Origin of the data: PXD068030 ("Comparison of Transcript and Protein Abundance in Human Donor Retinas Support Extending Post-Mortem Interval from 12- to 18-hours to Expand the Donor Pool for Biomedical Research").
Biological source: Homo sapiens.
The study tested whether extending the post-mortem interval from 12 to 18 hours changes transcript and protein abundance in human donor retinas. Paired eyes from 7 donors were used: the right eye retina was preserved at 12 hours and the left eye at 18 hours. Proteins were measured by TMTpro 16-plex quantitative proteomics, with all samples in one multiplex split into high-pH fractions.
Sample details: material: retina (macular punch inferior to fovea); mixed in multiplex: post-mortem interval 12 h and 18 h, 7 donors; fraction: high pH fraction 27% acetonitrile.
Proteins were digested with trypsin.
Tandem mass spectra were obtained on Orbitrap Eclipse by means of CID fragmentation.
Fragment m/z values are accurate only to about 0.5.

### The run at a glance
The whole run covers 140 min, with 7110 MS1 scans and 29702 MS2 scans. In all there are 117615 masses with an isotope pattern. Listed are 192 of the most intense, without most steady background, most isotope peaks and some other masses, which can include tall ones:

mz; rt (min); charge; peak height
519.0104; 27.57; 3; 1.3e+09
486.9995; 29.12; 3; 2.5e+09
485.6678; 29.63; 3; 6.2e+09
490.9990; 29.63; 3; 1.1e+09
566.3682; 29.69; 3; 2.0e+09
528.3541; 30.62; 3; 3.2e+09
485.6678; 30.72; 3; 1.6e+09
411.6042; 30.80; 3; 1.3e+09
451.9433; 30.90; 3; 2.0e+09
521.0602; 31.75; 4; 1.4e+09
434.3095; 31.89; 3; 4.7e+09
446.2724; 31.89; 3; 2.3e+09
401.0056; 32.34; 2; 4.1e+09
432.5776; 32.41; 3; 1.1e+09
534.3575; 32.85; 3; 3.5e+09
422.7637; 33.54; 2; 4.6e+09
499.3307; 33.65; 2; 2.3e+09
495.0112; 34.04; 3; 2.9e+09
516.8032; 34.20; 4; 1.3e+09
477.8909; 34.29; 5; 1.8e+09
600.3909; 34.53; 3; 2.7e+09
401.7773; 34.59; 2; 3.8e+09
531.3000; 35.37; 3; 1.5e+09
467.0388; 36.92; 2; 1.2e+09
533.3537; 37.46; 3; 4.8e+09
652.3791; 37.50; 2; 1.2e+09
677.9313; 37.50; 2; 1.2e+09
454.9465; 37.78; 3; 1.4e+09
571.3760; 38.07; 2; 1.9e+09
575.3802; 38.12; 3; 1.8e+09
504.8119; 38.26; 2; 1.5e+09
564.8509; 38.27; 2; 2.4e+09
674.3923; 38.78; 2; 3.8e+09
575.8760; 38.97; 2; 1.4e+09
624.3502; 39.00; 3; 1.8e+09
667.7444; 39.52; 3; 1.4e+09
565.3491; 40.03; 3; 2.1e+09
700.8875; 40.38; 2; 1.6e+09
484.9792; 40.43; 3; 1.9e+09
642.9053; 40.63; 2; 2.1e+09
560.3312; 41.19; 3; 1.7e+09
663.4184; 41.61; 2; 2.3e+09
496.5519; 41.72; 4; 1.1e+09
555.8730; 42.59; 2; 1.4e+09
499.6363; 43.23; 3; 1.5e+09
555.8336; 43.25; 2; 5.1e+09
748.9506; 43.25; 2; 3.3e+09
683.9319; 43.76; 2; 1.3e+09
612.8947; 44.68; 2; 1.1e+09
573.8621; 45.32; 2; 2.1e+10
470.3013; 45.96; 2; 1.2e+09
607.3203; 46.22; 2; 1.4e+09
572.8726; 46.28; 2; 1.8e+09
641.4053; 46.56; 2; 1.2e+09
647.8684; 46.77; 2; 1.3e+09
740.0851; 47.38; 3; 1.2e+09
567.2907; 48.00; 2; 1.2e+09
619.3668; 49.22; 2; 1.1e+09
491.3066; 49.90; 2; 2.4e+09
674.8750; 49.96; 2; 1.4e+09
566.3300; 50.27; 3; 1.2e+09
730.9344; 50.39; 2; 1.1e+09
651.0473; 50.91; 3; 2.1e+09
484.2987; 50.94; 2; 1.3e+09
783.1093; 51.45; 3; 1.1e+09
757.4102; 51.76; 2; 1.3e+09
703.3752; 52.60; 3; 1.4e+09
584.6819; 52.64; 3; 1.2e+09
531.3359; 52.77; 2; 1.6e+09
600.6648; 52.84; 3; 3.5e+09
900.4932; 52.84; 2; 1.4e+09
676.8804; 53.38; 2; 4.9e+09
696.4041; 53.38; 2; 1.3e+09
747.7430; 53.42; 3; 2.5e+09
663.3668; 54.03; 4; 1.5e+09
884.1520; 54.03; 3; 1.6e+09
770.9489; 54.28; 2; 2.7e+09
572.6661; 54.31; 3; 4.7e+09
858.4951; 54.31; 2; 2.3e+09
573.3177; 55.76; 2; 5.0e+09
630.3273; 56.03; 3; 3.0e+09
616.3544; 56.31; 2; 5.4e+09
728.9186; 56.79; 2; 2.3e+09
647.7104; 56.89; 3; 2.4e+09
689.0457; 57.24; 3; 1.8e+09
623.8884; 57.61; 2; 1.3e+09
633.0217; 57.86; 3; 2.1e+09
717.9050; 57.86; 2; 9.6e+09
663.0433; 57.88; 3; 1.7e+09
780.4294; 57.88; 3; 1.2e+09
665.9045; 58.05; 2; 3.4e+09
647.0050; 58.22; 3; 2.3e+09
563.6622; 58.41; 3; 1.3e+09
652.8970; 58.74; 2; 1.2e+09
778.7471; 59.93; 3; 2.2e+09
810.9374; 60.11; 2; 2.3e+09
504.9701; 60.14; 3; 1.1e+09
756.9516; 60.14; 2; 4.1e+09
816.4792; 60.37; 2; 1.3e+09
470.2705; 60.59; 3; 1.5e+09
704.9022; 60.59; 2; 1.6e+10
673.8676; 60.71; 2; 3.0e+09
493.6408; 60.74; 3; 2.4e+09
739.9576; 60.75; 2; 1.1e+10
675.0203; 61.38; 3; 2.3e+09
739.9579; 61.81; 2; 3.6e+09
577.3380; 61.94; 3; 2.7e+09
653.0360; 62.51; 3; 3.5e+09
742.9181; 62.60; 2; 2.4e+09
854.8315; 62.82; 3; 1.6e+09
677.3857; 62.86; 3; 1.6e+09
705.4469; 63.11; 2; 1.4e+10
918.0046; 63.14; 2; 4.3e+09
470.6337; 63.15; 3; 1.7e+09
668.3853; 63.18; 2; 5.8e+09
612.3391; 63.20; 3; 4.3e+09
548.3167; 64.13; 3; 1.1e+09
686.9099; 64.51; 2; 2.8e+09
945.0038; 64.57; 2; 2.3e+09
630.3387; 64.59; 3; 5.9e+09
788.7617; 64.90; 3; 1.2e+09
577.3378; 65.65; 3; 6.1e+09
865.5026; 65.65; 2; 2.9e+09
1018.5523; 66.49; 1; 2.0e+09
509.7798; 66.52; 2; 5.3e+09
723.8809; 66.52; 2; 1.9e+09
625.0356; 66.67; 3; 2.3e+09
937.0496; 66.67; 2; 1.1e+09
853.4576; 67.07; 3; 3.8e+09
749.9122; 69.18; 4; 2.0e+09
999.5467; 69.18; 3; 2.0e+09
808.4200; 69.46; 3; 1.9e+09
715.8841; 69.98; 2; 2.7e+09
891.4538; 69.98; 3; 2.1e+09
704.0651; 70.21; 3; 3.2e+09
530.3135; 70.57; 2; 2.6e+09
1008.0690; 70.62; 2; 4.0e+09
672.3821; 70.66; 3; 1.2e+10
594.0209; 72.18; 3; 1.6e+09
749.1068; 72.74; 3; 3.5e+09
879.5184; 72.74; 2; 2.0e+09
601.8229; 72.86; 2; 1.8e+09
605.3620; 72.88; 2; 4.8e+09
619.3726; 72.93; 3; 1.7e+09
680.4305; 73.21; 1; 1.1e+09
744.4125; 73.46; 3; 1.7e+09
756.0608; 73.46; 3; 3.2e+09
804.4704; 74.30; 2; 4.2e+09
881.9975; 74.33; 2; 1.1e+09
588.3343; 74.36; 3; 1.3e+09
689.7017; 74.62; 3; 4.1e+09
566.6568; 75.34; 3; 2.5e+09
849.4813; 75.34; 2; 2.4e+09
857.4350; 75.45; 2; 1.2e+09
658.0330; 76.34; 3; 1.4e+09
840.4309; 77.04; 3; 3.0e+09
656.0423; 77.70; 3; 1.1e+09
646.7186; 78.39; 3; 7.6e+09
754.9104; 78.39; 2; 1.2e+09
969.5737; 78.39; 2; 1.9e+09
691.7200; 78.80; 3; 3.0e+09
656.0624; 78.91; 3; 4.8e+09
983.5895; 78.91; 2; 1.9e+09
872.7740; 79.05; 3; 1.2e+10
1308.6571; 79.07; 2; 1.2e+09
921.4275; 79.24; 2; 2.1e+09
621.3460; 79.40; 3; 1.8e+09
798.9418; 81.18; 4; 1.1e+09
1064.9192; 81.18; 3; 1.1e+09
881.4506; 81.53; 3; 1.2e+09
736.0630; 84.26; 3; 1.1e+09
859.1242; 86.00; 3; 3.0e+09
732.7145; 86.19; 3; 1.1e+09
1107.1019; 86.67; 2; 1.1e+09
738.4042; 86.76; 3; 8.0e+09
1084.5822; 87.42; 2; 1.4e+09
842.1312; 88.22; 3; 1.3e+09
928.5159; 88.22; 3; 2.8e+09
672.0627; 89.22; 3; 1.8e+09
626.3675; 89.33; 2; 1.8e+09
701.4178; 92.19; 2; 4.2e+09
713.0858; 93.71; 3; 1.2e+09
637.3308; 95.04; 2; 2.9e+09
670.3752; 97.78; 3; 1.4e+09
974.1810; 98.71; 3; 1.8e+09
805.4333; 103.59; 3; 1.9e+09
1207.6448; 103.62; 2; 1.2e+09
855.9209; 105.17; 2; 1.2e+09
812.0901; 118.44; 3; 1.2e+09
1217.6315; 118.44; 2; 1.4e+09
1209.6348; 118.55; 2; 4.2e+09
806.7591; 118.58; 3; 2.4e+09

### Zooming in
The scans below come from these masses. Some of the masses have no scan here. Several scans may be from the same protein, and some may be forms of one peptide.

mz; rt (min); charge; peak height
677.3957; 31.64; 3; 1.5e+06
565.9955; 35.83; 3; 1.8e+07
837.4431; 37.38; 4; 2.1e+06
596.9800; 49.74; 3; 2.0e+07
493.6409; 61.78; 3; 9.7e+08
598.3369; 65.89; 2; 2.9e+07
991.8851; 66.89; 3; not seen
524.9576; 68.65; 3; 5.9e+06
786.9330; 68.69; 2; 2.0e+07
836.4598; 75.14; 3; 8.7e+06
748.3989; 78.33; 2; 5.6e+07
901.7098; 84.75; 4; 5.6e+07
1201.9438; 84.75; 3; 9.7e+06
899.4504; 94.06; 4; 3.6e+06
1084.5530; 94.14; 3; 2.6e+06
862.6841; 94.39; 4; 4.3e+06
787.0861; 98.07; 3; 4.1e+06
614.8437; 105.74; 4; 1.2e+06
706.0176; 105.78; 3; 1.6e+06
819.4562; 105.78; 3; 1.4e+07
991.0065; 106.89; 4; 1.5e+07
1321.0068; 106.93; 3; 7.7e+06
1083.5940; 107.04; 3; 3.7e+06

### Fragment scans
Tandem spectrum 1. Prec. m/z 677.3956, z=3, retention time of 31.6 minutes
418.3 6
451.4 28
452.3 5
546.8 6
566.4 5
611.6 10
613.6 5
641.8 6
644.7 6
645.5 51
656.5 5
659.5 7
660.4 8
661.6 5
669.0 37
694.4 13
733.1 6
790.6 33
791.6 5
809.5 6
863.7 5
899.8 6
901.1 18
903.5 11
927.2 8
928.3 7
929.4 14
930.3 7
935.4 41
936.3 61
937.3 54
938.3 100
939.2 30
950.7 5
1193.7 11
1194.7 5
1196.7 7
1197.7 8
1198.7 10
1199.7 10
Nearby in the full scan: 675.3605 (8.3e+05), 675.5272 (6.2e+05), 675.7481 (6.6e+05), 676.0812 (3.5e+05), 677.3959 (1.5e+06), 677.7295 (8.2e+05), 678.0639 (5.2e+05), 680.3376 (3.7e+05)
Plausible peptides:
* [+304.2071]-NQLK[+304.2071]EDQDK[+304.2071] 0.99
Interpreted peaks: 451.4 (y1+); 452.3 (y1+ isotope); 546.8 (b4++); 566.4 (y2+); 611.6 (b5++); 660.4 (b3+); 669.0 (b6++); 694.4 (y3+); 733.1 (b7++); 790.6 (b8++); 809.5 (y4+); 938.3 (y5+); 939.2 (y5+ isotope)

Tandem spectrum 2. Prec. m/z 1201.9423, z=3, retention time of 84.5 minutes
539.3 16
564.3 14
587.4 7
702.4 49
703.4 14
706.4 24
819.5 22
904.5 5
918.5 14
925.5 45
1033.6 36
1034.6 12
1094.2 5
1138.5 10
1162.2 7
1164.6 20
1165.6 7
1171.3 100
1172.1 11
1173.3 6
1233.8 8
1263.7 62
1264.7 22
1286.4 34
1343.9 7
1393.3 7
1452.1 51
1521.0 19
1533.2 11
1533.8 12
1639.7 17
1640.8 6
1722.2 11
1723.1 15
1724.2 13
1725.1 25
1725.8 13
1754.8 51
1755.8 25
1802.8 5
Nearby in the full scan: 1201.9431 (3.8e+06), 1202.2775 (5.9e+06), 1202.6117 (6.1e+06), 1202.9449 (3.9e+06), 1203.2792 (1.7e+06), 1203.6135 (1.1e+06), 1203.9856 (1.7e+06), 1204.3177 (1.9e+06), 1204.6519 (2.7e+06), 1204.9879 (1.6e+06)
Plausible peptides:
* [+304.2071]-SGDAAIVDMVPGK[+304.2071]PMC[+57.0215]VESFSDYPPLGR 0.90
Interpreted peaks: 539.3 (y5+); 564.3 (b3+); 702.4 (y6+); 703.4 (y6+ isotope); 706.4 (b5+); 819.5 (b6+); 904.5 (y8+); 918.5 (b7+); 925.5 (b13++); 1033.6 (b8+); 1034.6 (b8+ isotope); 1094.2 (y16++); 1138.5 (y10+); 1162.2 (y18-H2O++); 1164.6 (b9+); 1165.6 (b9+ isotope); 1171.3 (y18++); 1233.8 (b18++); 1263.7 (b10+); 1264.7 (b10+ isotope); 1286.4 (y20++); 1343.9 (y21++); 1393.3 (y22++); 1452.1 (b22++); 1521.0 (y25++); 1533.2 (b23++); 1639.7 (y14-H2O+); 1754.8 (y15+); 1755.8 (y15+ isotope)

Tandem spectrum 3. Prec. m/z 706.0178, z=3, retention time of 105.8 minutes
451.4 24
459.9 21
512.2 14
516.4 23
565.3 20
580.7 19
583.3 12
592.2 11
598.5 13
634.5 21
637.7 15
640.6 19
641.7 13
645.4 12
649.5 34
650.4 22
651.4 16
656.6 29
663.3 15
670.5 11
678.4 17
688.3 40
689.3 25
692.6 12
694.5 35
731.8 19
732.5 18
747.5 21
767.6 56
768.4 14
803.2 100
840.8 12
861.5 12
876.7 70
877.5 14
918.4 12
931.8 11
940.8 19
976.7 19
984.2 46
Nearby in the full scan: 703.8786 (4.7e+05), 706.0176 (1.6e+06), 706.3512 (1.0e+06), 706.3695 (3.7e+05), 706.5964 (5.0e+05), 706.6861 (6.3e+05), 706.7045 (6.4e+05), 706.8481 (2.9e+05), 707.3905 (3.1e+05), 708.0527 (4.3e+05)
Plausible peptides:
* [+304.2071]-ETVINGLENMGAAFQSM 0.90
Interpreted peaks: 512.2 (y4+); 565.3 (y5-H2O+); 583.3 (y5+); 634.5 (b3+); 694.5 (b10-H2O++); 731.8 (b11++); 747.5 (b4+); 767.6 (b12++); 803.2 (b13++); 861.5 (b5+); 876.7 (b14++); 918.4 (b6+); 940.8 (b15++); 984.2 (b16++)

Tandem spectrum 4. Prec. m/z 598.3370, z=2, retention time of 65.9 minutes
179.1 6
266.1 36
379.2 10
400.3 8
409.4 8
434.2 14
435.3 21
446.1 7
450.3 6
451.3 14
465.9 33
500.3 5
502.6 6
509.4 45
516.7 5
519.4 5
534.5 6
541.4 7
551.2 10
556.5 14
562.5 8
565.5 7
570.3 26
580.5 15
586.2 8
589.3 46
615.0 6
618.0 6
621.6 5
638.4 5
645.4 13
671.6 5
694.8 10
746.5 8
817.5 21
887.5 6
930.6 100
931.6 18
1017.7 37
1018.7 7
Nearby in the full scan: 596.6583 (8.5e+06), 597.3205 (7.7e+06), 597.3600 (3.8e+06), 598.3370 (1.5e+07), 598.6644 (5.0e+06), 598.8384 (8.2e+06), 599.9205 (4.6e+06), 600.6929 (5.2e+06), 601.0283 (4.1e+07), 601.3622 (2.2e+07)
Plausible peptides:
* [+304.2071]-LAGVTALSC[+57.0215] 0.99
Interpreted peaks: 179.1 (y1+); 266.1 (y2+); 379.2 (y3+); 450.3 (y4+); 551.2 (y5+); 589.3 (parent-H2O++); 645.4 (b4+); 746.5 (b5+); 817.5 (b6+); 930.6 (b7+); 931.6 (b7+ isotope); 1017.7 (b8+); 1018.7 (b8+ isotope)

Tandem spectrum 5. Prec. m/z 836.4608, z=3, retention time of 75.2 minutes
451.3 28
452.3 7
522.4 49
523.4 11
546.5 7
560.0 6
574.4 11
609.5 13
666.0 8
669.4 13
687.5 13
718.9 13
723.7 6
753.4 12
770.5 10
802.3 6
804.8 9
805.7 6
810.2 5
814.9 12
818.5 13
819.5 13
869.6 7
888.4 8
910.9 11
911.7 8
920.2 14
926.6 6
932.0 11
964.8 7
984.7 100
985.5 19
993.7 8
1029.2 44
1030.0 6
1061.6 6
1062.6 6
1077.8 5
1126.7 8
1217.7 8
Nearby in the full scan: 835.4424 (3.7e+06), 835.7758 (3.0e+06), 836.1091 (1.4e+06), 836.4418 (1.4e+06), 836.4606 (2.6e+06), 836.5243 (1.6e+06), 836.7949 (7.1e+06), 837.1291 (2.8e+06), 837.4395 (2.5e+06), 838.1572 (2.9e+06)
Plausible peptides:
* [+304.2071]-QQTSLQAGVLDYETFAK[+304.2071] 0.90
Interpreted peaks: 451.3 (y1+); 452.3 (y1+ isotope); 522.4 (y2+); 523.4 (y2+ isotope); 560.0 (b8++); 609.5 (b9++); 666.0 (b10++); 669.4 (y3+); 753.4 (y4-NH3+); 770.5 (y4+); 804.8 (b12++); 814.9 (y12-NH3++ or y12-H2O++); 869.6 (b13++); 910.9 (b14-H2O++); 920.2 (b14++); 984.7 (b15-H2O++); 993.7 (b15++); 1029.2 (b16++); 1061.6 (b7+); 1217.7 (b9+)

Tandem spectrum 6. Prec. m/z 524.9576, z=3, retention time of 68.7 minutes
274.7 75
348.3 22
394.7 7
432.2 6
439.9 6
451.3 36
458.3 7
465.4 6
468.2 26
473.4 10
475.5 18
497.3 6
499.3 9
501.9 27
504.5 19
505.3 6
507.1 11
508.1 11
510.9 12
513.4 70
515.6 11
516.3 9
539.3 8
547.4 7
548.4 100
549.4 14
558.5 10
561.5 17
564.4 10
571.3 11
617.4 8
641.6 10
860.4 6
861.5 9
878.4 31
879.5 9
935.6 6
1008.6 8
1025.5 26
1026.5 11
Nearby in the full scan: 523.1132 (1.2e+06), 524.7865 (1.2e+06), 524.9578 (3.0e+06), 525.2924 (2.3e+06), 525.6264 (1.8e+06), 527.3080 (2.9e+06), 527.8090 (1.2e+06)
Plausible peptides:
* TENLLGSYFPK[+304.2071] 0.99
Interpreted peaks: 274.7 (y2++); 348.3 (y3++); 439.9 (b8++); 451.3 (y1+); 458.3 (b4+); 473.4 (y5++); 501.9 (y6++); 504.5 (b9-H2O++); 513.4 (b9++); 548.4 (y2+); 549.4 (y2+ isotope); 558.5 (y7++); 571.3 (b5+); 860.4 (b8-H2O+); 878.4 (b8+); 879.5 (b8+ isotope); 1008.6 (b9-NH3+); 1025.5 (b9+); 1026.5 (b9+ isotope)

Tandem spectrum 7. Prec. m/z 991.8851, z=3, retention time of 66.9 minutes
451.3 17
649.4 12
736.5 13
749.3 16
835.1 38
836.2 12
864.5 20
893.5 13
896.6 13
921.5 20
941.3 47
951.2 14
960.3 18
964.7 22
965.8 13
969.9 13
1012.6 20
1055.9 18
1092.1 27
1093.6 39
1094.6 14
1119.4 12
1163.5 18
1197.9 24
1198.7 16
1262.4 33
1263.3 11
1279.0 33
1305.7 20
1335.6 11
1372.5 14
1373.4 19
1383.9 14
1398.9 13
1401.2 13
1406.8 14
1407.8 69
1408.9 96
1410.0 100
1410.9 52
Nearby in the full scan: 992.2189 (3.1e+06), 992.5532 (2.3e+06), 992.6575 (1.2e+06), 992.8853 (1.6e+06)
Plausible peptides:
* [+304.2071]-LC[+57.0215]ASGAGATPDTAIEEIK[+304.2071]EK[+304.2071] 0.99
Interpreted peaks: 451.3 (y1+); 649.4 (b3+); 736.5 (b4+); 835.1 (y9++); 864.5 (b6+); 893.5 (a7+); 921.5 (b7+); 941.3 (y11++); 1012.6 (y3+); 1055.9 (y14++); 1093.6 (b9+); 1094.6 (b9+ isotope); 1119.4 (y16++); 1163.5 (y17++); 1197.9 (b18++); 1262.4 (b19++); 1279.0 (y19++); 1305.7 (b11+); 1383.9 (y6+); 1406.8 (b12+)

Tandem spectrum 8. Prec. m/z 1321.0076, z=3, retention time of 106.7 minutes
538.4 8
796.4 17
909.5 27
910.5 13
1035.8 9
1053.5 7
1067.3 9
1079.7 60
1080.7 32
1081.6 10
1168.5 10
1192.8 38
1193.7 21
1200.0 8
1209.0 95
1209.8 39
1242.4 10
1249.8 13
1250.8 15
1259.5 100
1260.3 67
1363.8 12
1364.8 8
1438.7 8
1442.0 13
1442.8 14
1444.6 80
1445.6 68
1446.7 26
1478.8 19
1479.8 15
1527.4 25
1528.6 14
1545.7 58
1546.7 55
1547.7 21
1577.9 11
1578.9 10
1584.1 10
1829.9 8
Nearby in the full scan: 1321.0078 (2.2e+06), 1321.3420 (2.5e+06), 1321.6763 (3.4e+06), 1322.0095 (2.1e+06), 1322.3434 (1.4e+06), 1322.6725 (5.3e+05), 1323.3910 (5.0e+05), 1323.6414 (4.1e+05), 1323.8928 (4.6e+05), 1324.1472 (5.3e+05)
Plausible peptides:
* [+304.2071]-MNEDTGTDYITPWQLSQVVDGGGIGIIEESK[+304.2071] 0.99
Interpreted peaks: 538.4 (y2+); 796.4 (y4+); 909.5 (y5+); 910.5 (y5+ isotope); 1035.8 (b15++); 1053.5 (b7+); 1067.3 (y18++); 1079.7 (y7+); 1080.7 (y7+ isotope); 1168.5 (b8+); 1192.8 (y8+ or b18++); 1209.0 (y20++); 1242.4 (b19++); 1249.8 (y9+); 1259.5 (y21++); 1363.8 (y11+); 1364.8 (y11+ isotope); 1442.0 (b24++); 1444.6 (b10+); 1445.6 (b10+ isotope); 1478.8 (y12+); 1479.8 (y12+ isotope); 1545.7 (b11+); 1546.7 (b11+ isotope); 1577.9 (y13+); 1578.9 (y13+ isotope)

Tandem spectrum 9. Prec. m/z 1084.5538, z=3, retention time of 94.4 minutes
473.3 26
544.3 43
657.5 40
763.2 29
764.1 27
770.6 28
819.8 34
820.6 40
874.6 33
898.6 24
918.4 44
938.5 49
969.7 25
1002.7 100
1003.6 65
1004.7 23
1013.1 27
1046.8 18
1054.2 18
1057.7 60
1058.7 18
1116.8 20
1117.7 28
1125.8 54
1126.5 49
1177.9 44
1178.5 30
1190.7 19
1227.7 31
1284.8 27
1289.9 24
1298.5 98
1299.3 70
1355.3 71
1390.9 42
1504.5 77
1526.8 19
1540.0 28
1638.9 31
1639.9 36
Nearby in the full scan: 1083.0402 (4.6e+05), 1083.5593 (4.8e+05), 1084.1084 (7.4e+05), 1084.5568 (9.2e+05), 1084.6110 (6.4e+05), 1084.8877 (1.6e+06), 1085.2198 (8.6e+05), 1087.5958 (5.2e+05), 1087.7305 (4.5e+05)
Plausible peptides:
* [+304.2071]-LLTLEQPQGDSMM[+15.9949]TC[+57.0215]EQAQLLANLAR 0.55
* [+304.2071]-LLTLEQPQGDSM[+15.9949]MTC[+57.0215]EQAQLLANLAR 0.35
Interpreted peaks (top candidate): 473.3 (y4+); 544.3 (y5+); 657.5 (y6+); 770.6 (y7+); 874.6 (b5+); 898.6 (y8+); 969.7 (y9+); 1002.7 (b6+); 1003.6 (b6+ isotope); 1013.1 (y18++); 1125.8 (y20++); 1177.9 (b18++); 1227.7 (b8+); 1284.8 (b9+); 1298.5 (b20++)

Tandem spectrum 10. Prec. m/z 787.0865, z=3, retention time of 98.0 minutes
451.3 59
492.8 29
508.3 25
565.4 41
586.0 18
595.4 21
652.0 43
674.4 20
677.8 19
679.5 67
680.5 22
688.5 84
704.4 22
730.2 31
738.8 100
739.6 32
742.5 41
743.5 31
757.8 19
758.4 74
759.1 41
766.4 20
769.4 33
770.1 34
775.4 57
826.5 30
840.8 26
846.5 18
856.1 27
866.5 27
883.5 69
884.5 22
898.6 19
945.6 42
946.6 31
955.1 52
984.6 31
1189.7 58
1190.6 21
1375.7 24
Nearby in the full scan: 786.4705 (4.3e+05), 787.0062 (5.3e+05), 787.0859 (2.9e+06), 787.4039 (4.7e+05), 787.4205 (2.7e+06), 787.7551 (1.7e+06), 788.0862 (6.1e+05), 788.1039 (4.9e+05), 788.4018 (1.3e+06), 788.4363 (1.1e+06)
Plausible peptides:
* [+304.2071]-ILEDAVDEWTGFNNK[+304.2071] 0.99
Interpreted peaks: 451.3 (y1+); 492.8 (y6++); 565.4 (y2+); 586.0 (y7++); 595.4 (b8++); 679.5 (y3+); 680.5 (y3+ isotope); 688.5 (b9++); 738.8 (b10++); 757.8 (y10++); 758.4 (b11-H2O++); 775.4 (b4+); 826.5 (y4+); 840.8 (b12++); 846.5 (b5+); 866.5 (y5-NH3+); 883.5 (y5+); 884.5 (y5+ isotope); 945.6 (b6+); 946.6 (b6+ isotope); 955.1 (b14++); 984.6 (y6+); 1189.7 (b8+); 1190.6 (b8+ isotope); 1375.7 (b9+)

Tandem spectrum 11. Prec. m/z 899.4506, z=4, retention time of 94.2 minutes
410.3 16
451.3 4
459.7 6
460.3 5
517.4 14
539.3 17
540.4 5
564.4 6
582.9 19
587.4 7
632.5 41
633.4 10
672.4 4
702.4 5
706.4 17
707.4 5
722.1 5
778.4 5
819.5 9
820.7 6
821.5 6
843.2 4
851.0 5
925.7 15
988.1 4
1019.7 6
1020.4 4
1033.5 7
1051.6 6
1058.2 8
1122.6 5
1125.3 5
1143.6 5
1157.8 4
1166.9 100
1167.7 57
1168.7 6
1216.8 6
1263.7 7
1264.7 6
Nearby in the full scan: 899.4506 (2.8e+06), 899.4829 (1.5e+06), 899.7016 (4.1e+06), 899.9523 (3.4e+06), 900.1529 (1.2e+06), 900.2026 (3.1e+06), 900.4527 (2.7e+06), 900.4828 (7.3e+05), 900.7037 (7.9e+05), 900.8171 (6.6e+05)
Plausible peptides:
* [+304.2071]-SGDAAIVDMVPGK[+304.2071]PMC[+47.9847]VESFSDYPPLGR 0.35
Interpreted peaks: 410.3 (b6++); 517.4 (b8++ or y9-H2O++); 539.3 (y5+); 540.4 (y5+ isotope); 564.4 (b3+); 582.9 (b9++); 632.5 (b10++); 702.4 (y6+); 706.4 (b5+); 707.4 (b5+ isotope); 819.5 (b6+); 925.7 (b13++); 1051.6 (y9+); 1166.9 (y18++); 1263.7 (b10+); 1264.7 (b10+ isotope)

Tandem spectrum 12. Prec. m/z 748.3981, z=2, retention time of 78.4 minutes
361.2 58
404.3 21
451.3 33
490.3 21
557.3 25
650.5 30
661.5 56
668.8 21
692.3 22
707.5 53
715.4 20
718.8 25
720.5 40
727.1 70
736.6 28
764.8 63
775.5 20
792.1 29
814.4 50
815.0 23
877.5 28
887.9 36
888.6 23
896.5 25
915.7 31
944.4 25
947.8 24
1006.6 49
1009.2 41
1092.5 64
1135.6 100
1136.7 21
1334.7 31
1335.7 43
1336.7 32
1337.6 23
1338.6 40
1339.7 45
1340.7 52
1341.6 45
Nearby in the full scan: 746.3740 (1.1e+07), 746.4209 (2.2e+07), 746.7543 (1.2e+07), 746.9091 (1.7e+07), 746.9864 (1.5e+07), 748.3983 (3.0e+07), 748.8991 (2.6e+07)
Plausible peptides:
* [+304.2071]-VC[+57.0215]SLLEEWR 0.99
Interpreted peaks: 361.2 (y2+); 404.3 (b1+); 490.3 (y3+); 715.4 (y5-NH3+); 877.5 (b5+); 1006.6 (b6+); 1092.5 (y8+); 1135.6 (b7+); 1136.7 (b7+ isotope)

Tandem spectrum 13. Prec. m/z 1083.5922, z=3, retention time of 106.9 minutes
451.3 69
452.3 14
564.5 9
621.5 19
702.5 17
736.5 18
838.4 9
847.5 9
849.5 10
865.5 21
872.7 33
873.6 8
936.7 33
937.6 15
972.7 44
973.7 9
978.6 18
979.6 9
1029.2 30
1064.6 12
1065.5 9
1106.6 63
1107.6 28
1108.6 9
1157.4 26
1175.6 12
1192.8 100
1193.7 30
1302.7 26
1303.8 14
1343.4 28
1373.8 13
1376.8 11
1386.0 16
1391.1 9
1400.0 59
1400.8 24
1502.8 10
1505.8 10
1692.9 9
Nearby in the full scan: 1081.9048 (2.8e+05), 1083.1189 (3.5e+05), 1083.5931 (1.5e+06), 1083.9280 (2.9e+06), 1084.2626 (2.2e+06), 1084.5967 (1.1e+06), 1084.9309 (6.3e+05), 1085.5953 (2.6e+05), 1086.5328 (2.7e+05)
Plausible peptides:
* [+304.2071]-LANVFEQPVAEQIEAIQQAEDGLK[+304.2071] 0.99
Interpreted peaks: 451.3 (y1+); 452.3 (y1+ isotope); 564.5 (y2+); 621.5 (y3+); 702.5 (b4+); 736.5 (y4+); 847.5 (y5-H2O+); 849.5 (b5+); 865.5 (y5+); 872.7 (b13++); 936.7 (y6+); 937.6 (y6+ isotope); 972.7 (b15++); 978.6 (b6+); 979.6 (b6+ isotope); 1029.2 (b16++); 1064.6 (y7+); 1065.5 (y7+ isotope); 1106.6 (b7+); 1107.6 (b7+ isotope); 1157.4 (b18++); 1175.6 (y8-NH3+); 1192.8 (b19++ or y8+); 1302.7 (b9+); 1303.8 (b9+ isotope); 1343.4 (b22++); 1373.8 (b10+); 1376.8 (y10+); 1400.0 (b23++); 1502.8 (b11+); 1505.8 (y11+)

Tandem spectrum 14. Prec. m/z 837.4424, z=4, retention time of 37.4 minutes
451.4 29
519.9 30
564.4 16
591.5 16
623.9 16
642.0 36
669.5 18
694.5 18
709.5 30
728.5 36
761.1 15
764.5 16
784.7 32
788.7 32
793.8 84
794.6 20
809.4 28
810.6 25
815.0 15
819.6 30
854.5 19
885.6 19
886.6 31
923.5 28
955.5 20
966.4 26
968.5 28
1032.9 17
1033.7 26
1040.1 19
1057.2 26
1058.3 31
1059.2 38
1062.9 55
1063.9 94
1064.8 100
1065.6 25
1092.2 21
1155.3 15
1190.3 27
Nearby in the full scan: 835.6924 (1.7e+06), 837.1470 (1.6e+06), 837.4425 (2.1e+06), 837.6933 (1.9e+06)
Plausible peptides:
* [+304.2071]-K[+304.2071]GEDEDK[+304.2071]GPPC[+57.0215]GPVNC[+57.0215]NEK[+304.2071] 0.99
Interpreted peaks: 451.4 (y1+); 519.9 (b4++); 623.9 (b9+++); 642.0 (b6++); 694.5 (y3+); 709.5 (a1+ or b11+++); 728.5 (b12+++); 761.1 (b13+++); 788.7 (y11++); 793.8 (b14+++); 854.5 (y4+); 886.6 (b8++); 923.5 (b3+ or b17+++); 966.4 (b18+++); 968.5 (y5+); 1032.9 (y13++); 1063.9 (b11++); 1092.2 (b12++); 1155.3 (y15++); 1190.3 (b14++)

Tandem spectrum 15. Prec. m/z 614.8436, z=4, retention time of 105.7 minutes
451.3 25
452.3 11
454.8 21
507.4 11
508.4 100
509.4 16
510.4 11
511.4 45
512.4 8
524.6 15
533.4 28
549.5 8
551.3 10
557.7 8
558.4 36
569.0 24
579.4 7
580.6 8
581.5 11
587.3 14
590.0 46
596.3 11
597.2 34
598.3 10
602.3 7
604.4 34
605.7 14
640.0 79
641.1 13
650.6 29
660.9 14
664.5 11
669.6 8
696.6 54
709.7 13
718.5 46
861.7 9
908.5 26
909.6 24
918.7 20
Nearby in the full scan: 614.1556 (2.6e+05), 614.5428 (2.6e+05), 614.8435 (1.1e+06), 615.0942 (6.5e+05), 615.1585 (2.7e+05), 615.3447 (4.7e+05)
Plausible peptides:
* [+304.2071]-FVLDEIDAALDNTNIGK[+304.2071] 0.99
Interpreted peaks: 451.3 (y1+); 508.4 (y2+); 509.4 (y2+ isotope); 533.4 (b2-H2O+ or y7++); 551.3 (b2+); 590.0 (y8++); 604.4 (b8++); 640.0 (b9++); 660.9 (y10++); 664.5 (b3+); 696.6 (b10++); 718.5 (y11++); 861.7 (b13++); 908.5 (b5+); 918.7 (b14++)

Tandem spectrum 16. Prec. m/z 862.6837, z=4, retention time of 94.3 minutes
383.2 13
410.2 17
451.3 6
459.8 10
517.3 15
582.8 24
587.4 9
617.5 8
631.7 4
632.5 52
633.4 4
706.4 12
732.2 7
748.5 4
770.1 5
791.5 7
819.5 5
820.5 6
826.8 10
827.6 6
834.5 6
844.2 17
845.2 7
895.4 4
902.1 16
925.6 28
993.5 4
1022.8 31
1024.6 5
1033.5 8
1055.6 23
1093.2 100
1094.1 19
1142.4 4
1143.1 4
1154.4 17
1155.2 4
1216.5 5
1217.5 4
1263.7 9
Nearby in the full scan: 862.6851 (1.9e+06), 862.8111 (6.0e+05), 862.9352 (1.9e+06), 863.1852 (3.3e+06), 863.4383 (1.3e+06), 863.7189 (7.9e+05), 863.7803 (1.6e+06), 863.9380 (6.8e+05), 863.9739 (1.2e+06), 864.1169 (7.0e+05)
Relative to scan 2, this peptide measures about 156.10 Da lighter. The peaks in common include that scan's b5+, b6+, b8+, b10+ and b13++. Moved by the same mass, divided by the ion's charge: that scan's y5+ to 383.2 (y4+ here), y8+ to 748.5 (y7+ here), y18++ to 1093.2 (y17++ here).
Plausible peptides:
* [+304.2071]-SGDAAIVDMVPGK[+304.2071]PMC[+57.0215]VESFSDYPPLG 0.90
Interpreted peaks: 383.2 (y4+); 410.2 (b6++); 459.8 (b7++); 517.3 (b8++); 582.8 (b9++); 617.5 (b4-H2O+); 632.5 (b10++); 706.4 (b5+); 748.5 (y7+); 819.5 (b6+); 895.4 (y8+); 925.6 (b13++); 1033.5 (b8+); 1093.2 (y17++); 1142.4 (y18++); 1263.7 (b10+)

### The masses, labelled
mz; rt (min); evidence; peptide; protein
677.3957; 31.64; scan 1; [+304.2071]-NQLK[+304.2071]EDQDK[+304.2071]; SMC1A
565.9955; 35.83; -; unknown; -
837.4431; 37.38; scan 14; [+304.2071]-K[+304.2071]GEDEDK[+304.2071]GPPC[+57.0215]GPVNC[+57.0215]NEK[+304.2071]; PSME1
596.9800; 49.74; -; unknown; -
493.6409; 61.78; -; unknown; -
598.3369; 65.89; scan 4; [+304.2071]-LAGVTALSC[+57.0215]; LYPLA1
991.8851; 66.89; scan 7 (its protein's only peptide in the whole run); [+304.2071]-LC[+57.0215]ASGAGATPDTAIEEIK[+304.2071]EK[+304.2071]; NUBP1 (rests on one peptide)
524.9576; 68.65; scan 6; TENLLGSYFPK[+304.2071]; PSME1
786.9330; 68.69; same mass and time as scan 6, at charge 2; TENLLGSYFPK[+304.2071]; PSME1
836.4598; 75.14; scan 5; [+304.2071]-QQTSLQAGVLDYETFAK[+304.2071]; SYNE1
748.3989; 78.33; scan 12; [+304.2071]-VC[+57.0215]SLLEEWR; SYNE1
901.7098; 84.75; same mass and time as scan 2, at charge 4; [+304.2071]-SGDAAIVDMVPGK[+304.2071]PMC[+57.0215]VESFSDYPPLGR; EEF1A1 (or a close relative)
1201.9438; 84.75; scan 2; [+304.2071]-SGDAAIVDMVPGK[+304.2071]PMC[+57.0215]VESFSDYPPLGR; EEF1A1 (or a close relative)
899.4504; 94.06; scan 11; [+304.2071]-SGDAAIVDMVPGK[+304.2071]PMC[+47.9847]VESFSDYPPLGR (only a guess); EEF1A1 (or a close relative), if the peptide is right
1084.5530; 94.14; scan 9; [+304.2071]-LLTLEQPQGDSMM[+15.9949]TC[+57.0215]EQAQLLANLAR (site uncertain); COMTD1
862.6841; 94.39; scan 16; [+304.2071]-SGDAAIVDMVPGK[+304.2071]PMC[+57.0215]VESFSDYPPLG; EEF1A1 (or a close relative)
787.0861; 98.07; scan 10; [+304.2071]-ILEDAVDEWTGFNNK[+304.2071]; SYNE1
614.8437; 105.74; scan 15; [+304.2071]-FVLDEIDAALDNTNIGK[+304.2071]; SMC1A
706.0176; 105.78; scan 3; [+304.2071]-ETVINGLENMGAAFQSM; PTGR2
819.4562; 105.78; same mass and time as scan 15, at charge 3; [+304.2071]-FVLDEIDAALDNTNIGK[+304.2071]; SMC1A
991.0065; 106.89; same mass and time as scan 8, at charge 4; [+304.2071]-MNEDTGTDYITPWQLSQVVDGGGIGIIEESK[+304.2071]; PTGR2
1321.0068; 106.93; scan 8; [+304.2071]-MNEDTGTDYITPWQLSQVVDGGGIGIIEESK[+304.2071]; PTGR2
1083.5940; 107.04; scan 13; [+304.2071]-LANVFEQPVAEQIEAIQQAEDGLK[+304.2071]; SYNE1

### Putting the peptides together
- Scans 1 and 15: 2 peptides of Structural maintenance of chromosomes protein 1A (SMC1A, Q14683). These scans cover residues 826-834 and 1153-1169 of its 1233 residues.
- Scans 2 and 16: 2 peptides of Elongation factor 1-alpha 1 (EEF1A1, P68104). These scans cover residues 396-423 of its 462 residues. Each could also come from a close relative. Scan 11 may belong here too.
- Scans 3 and 8: 2 peptides of Prostaglandin reductase 2 (PTGR2, Q8N8N7). These scans cover residues 56-86 and 316-332 of its 351 residues.
- Scans 5, 10, 12 and 13: 4 peptides of Nesprin-1 (SYNE1, Q8NF91). These scans cover residues 5205-5219, 6511-6534, 7343-7359 and 8534-8542 of its 8797 residues.
- Scans 6 and 14: 2 peptides of Proteasome activator complex subunit 1 (PSME1, Q06323). These scans cover residues 25-35 and 91-109 of its 249 residues.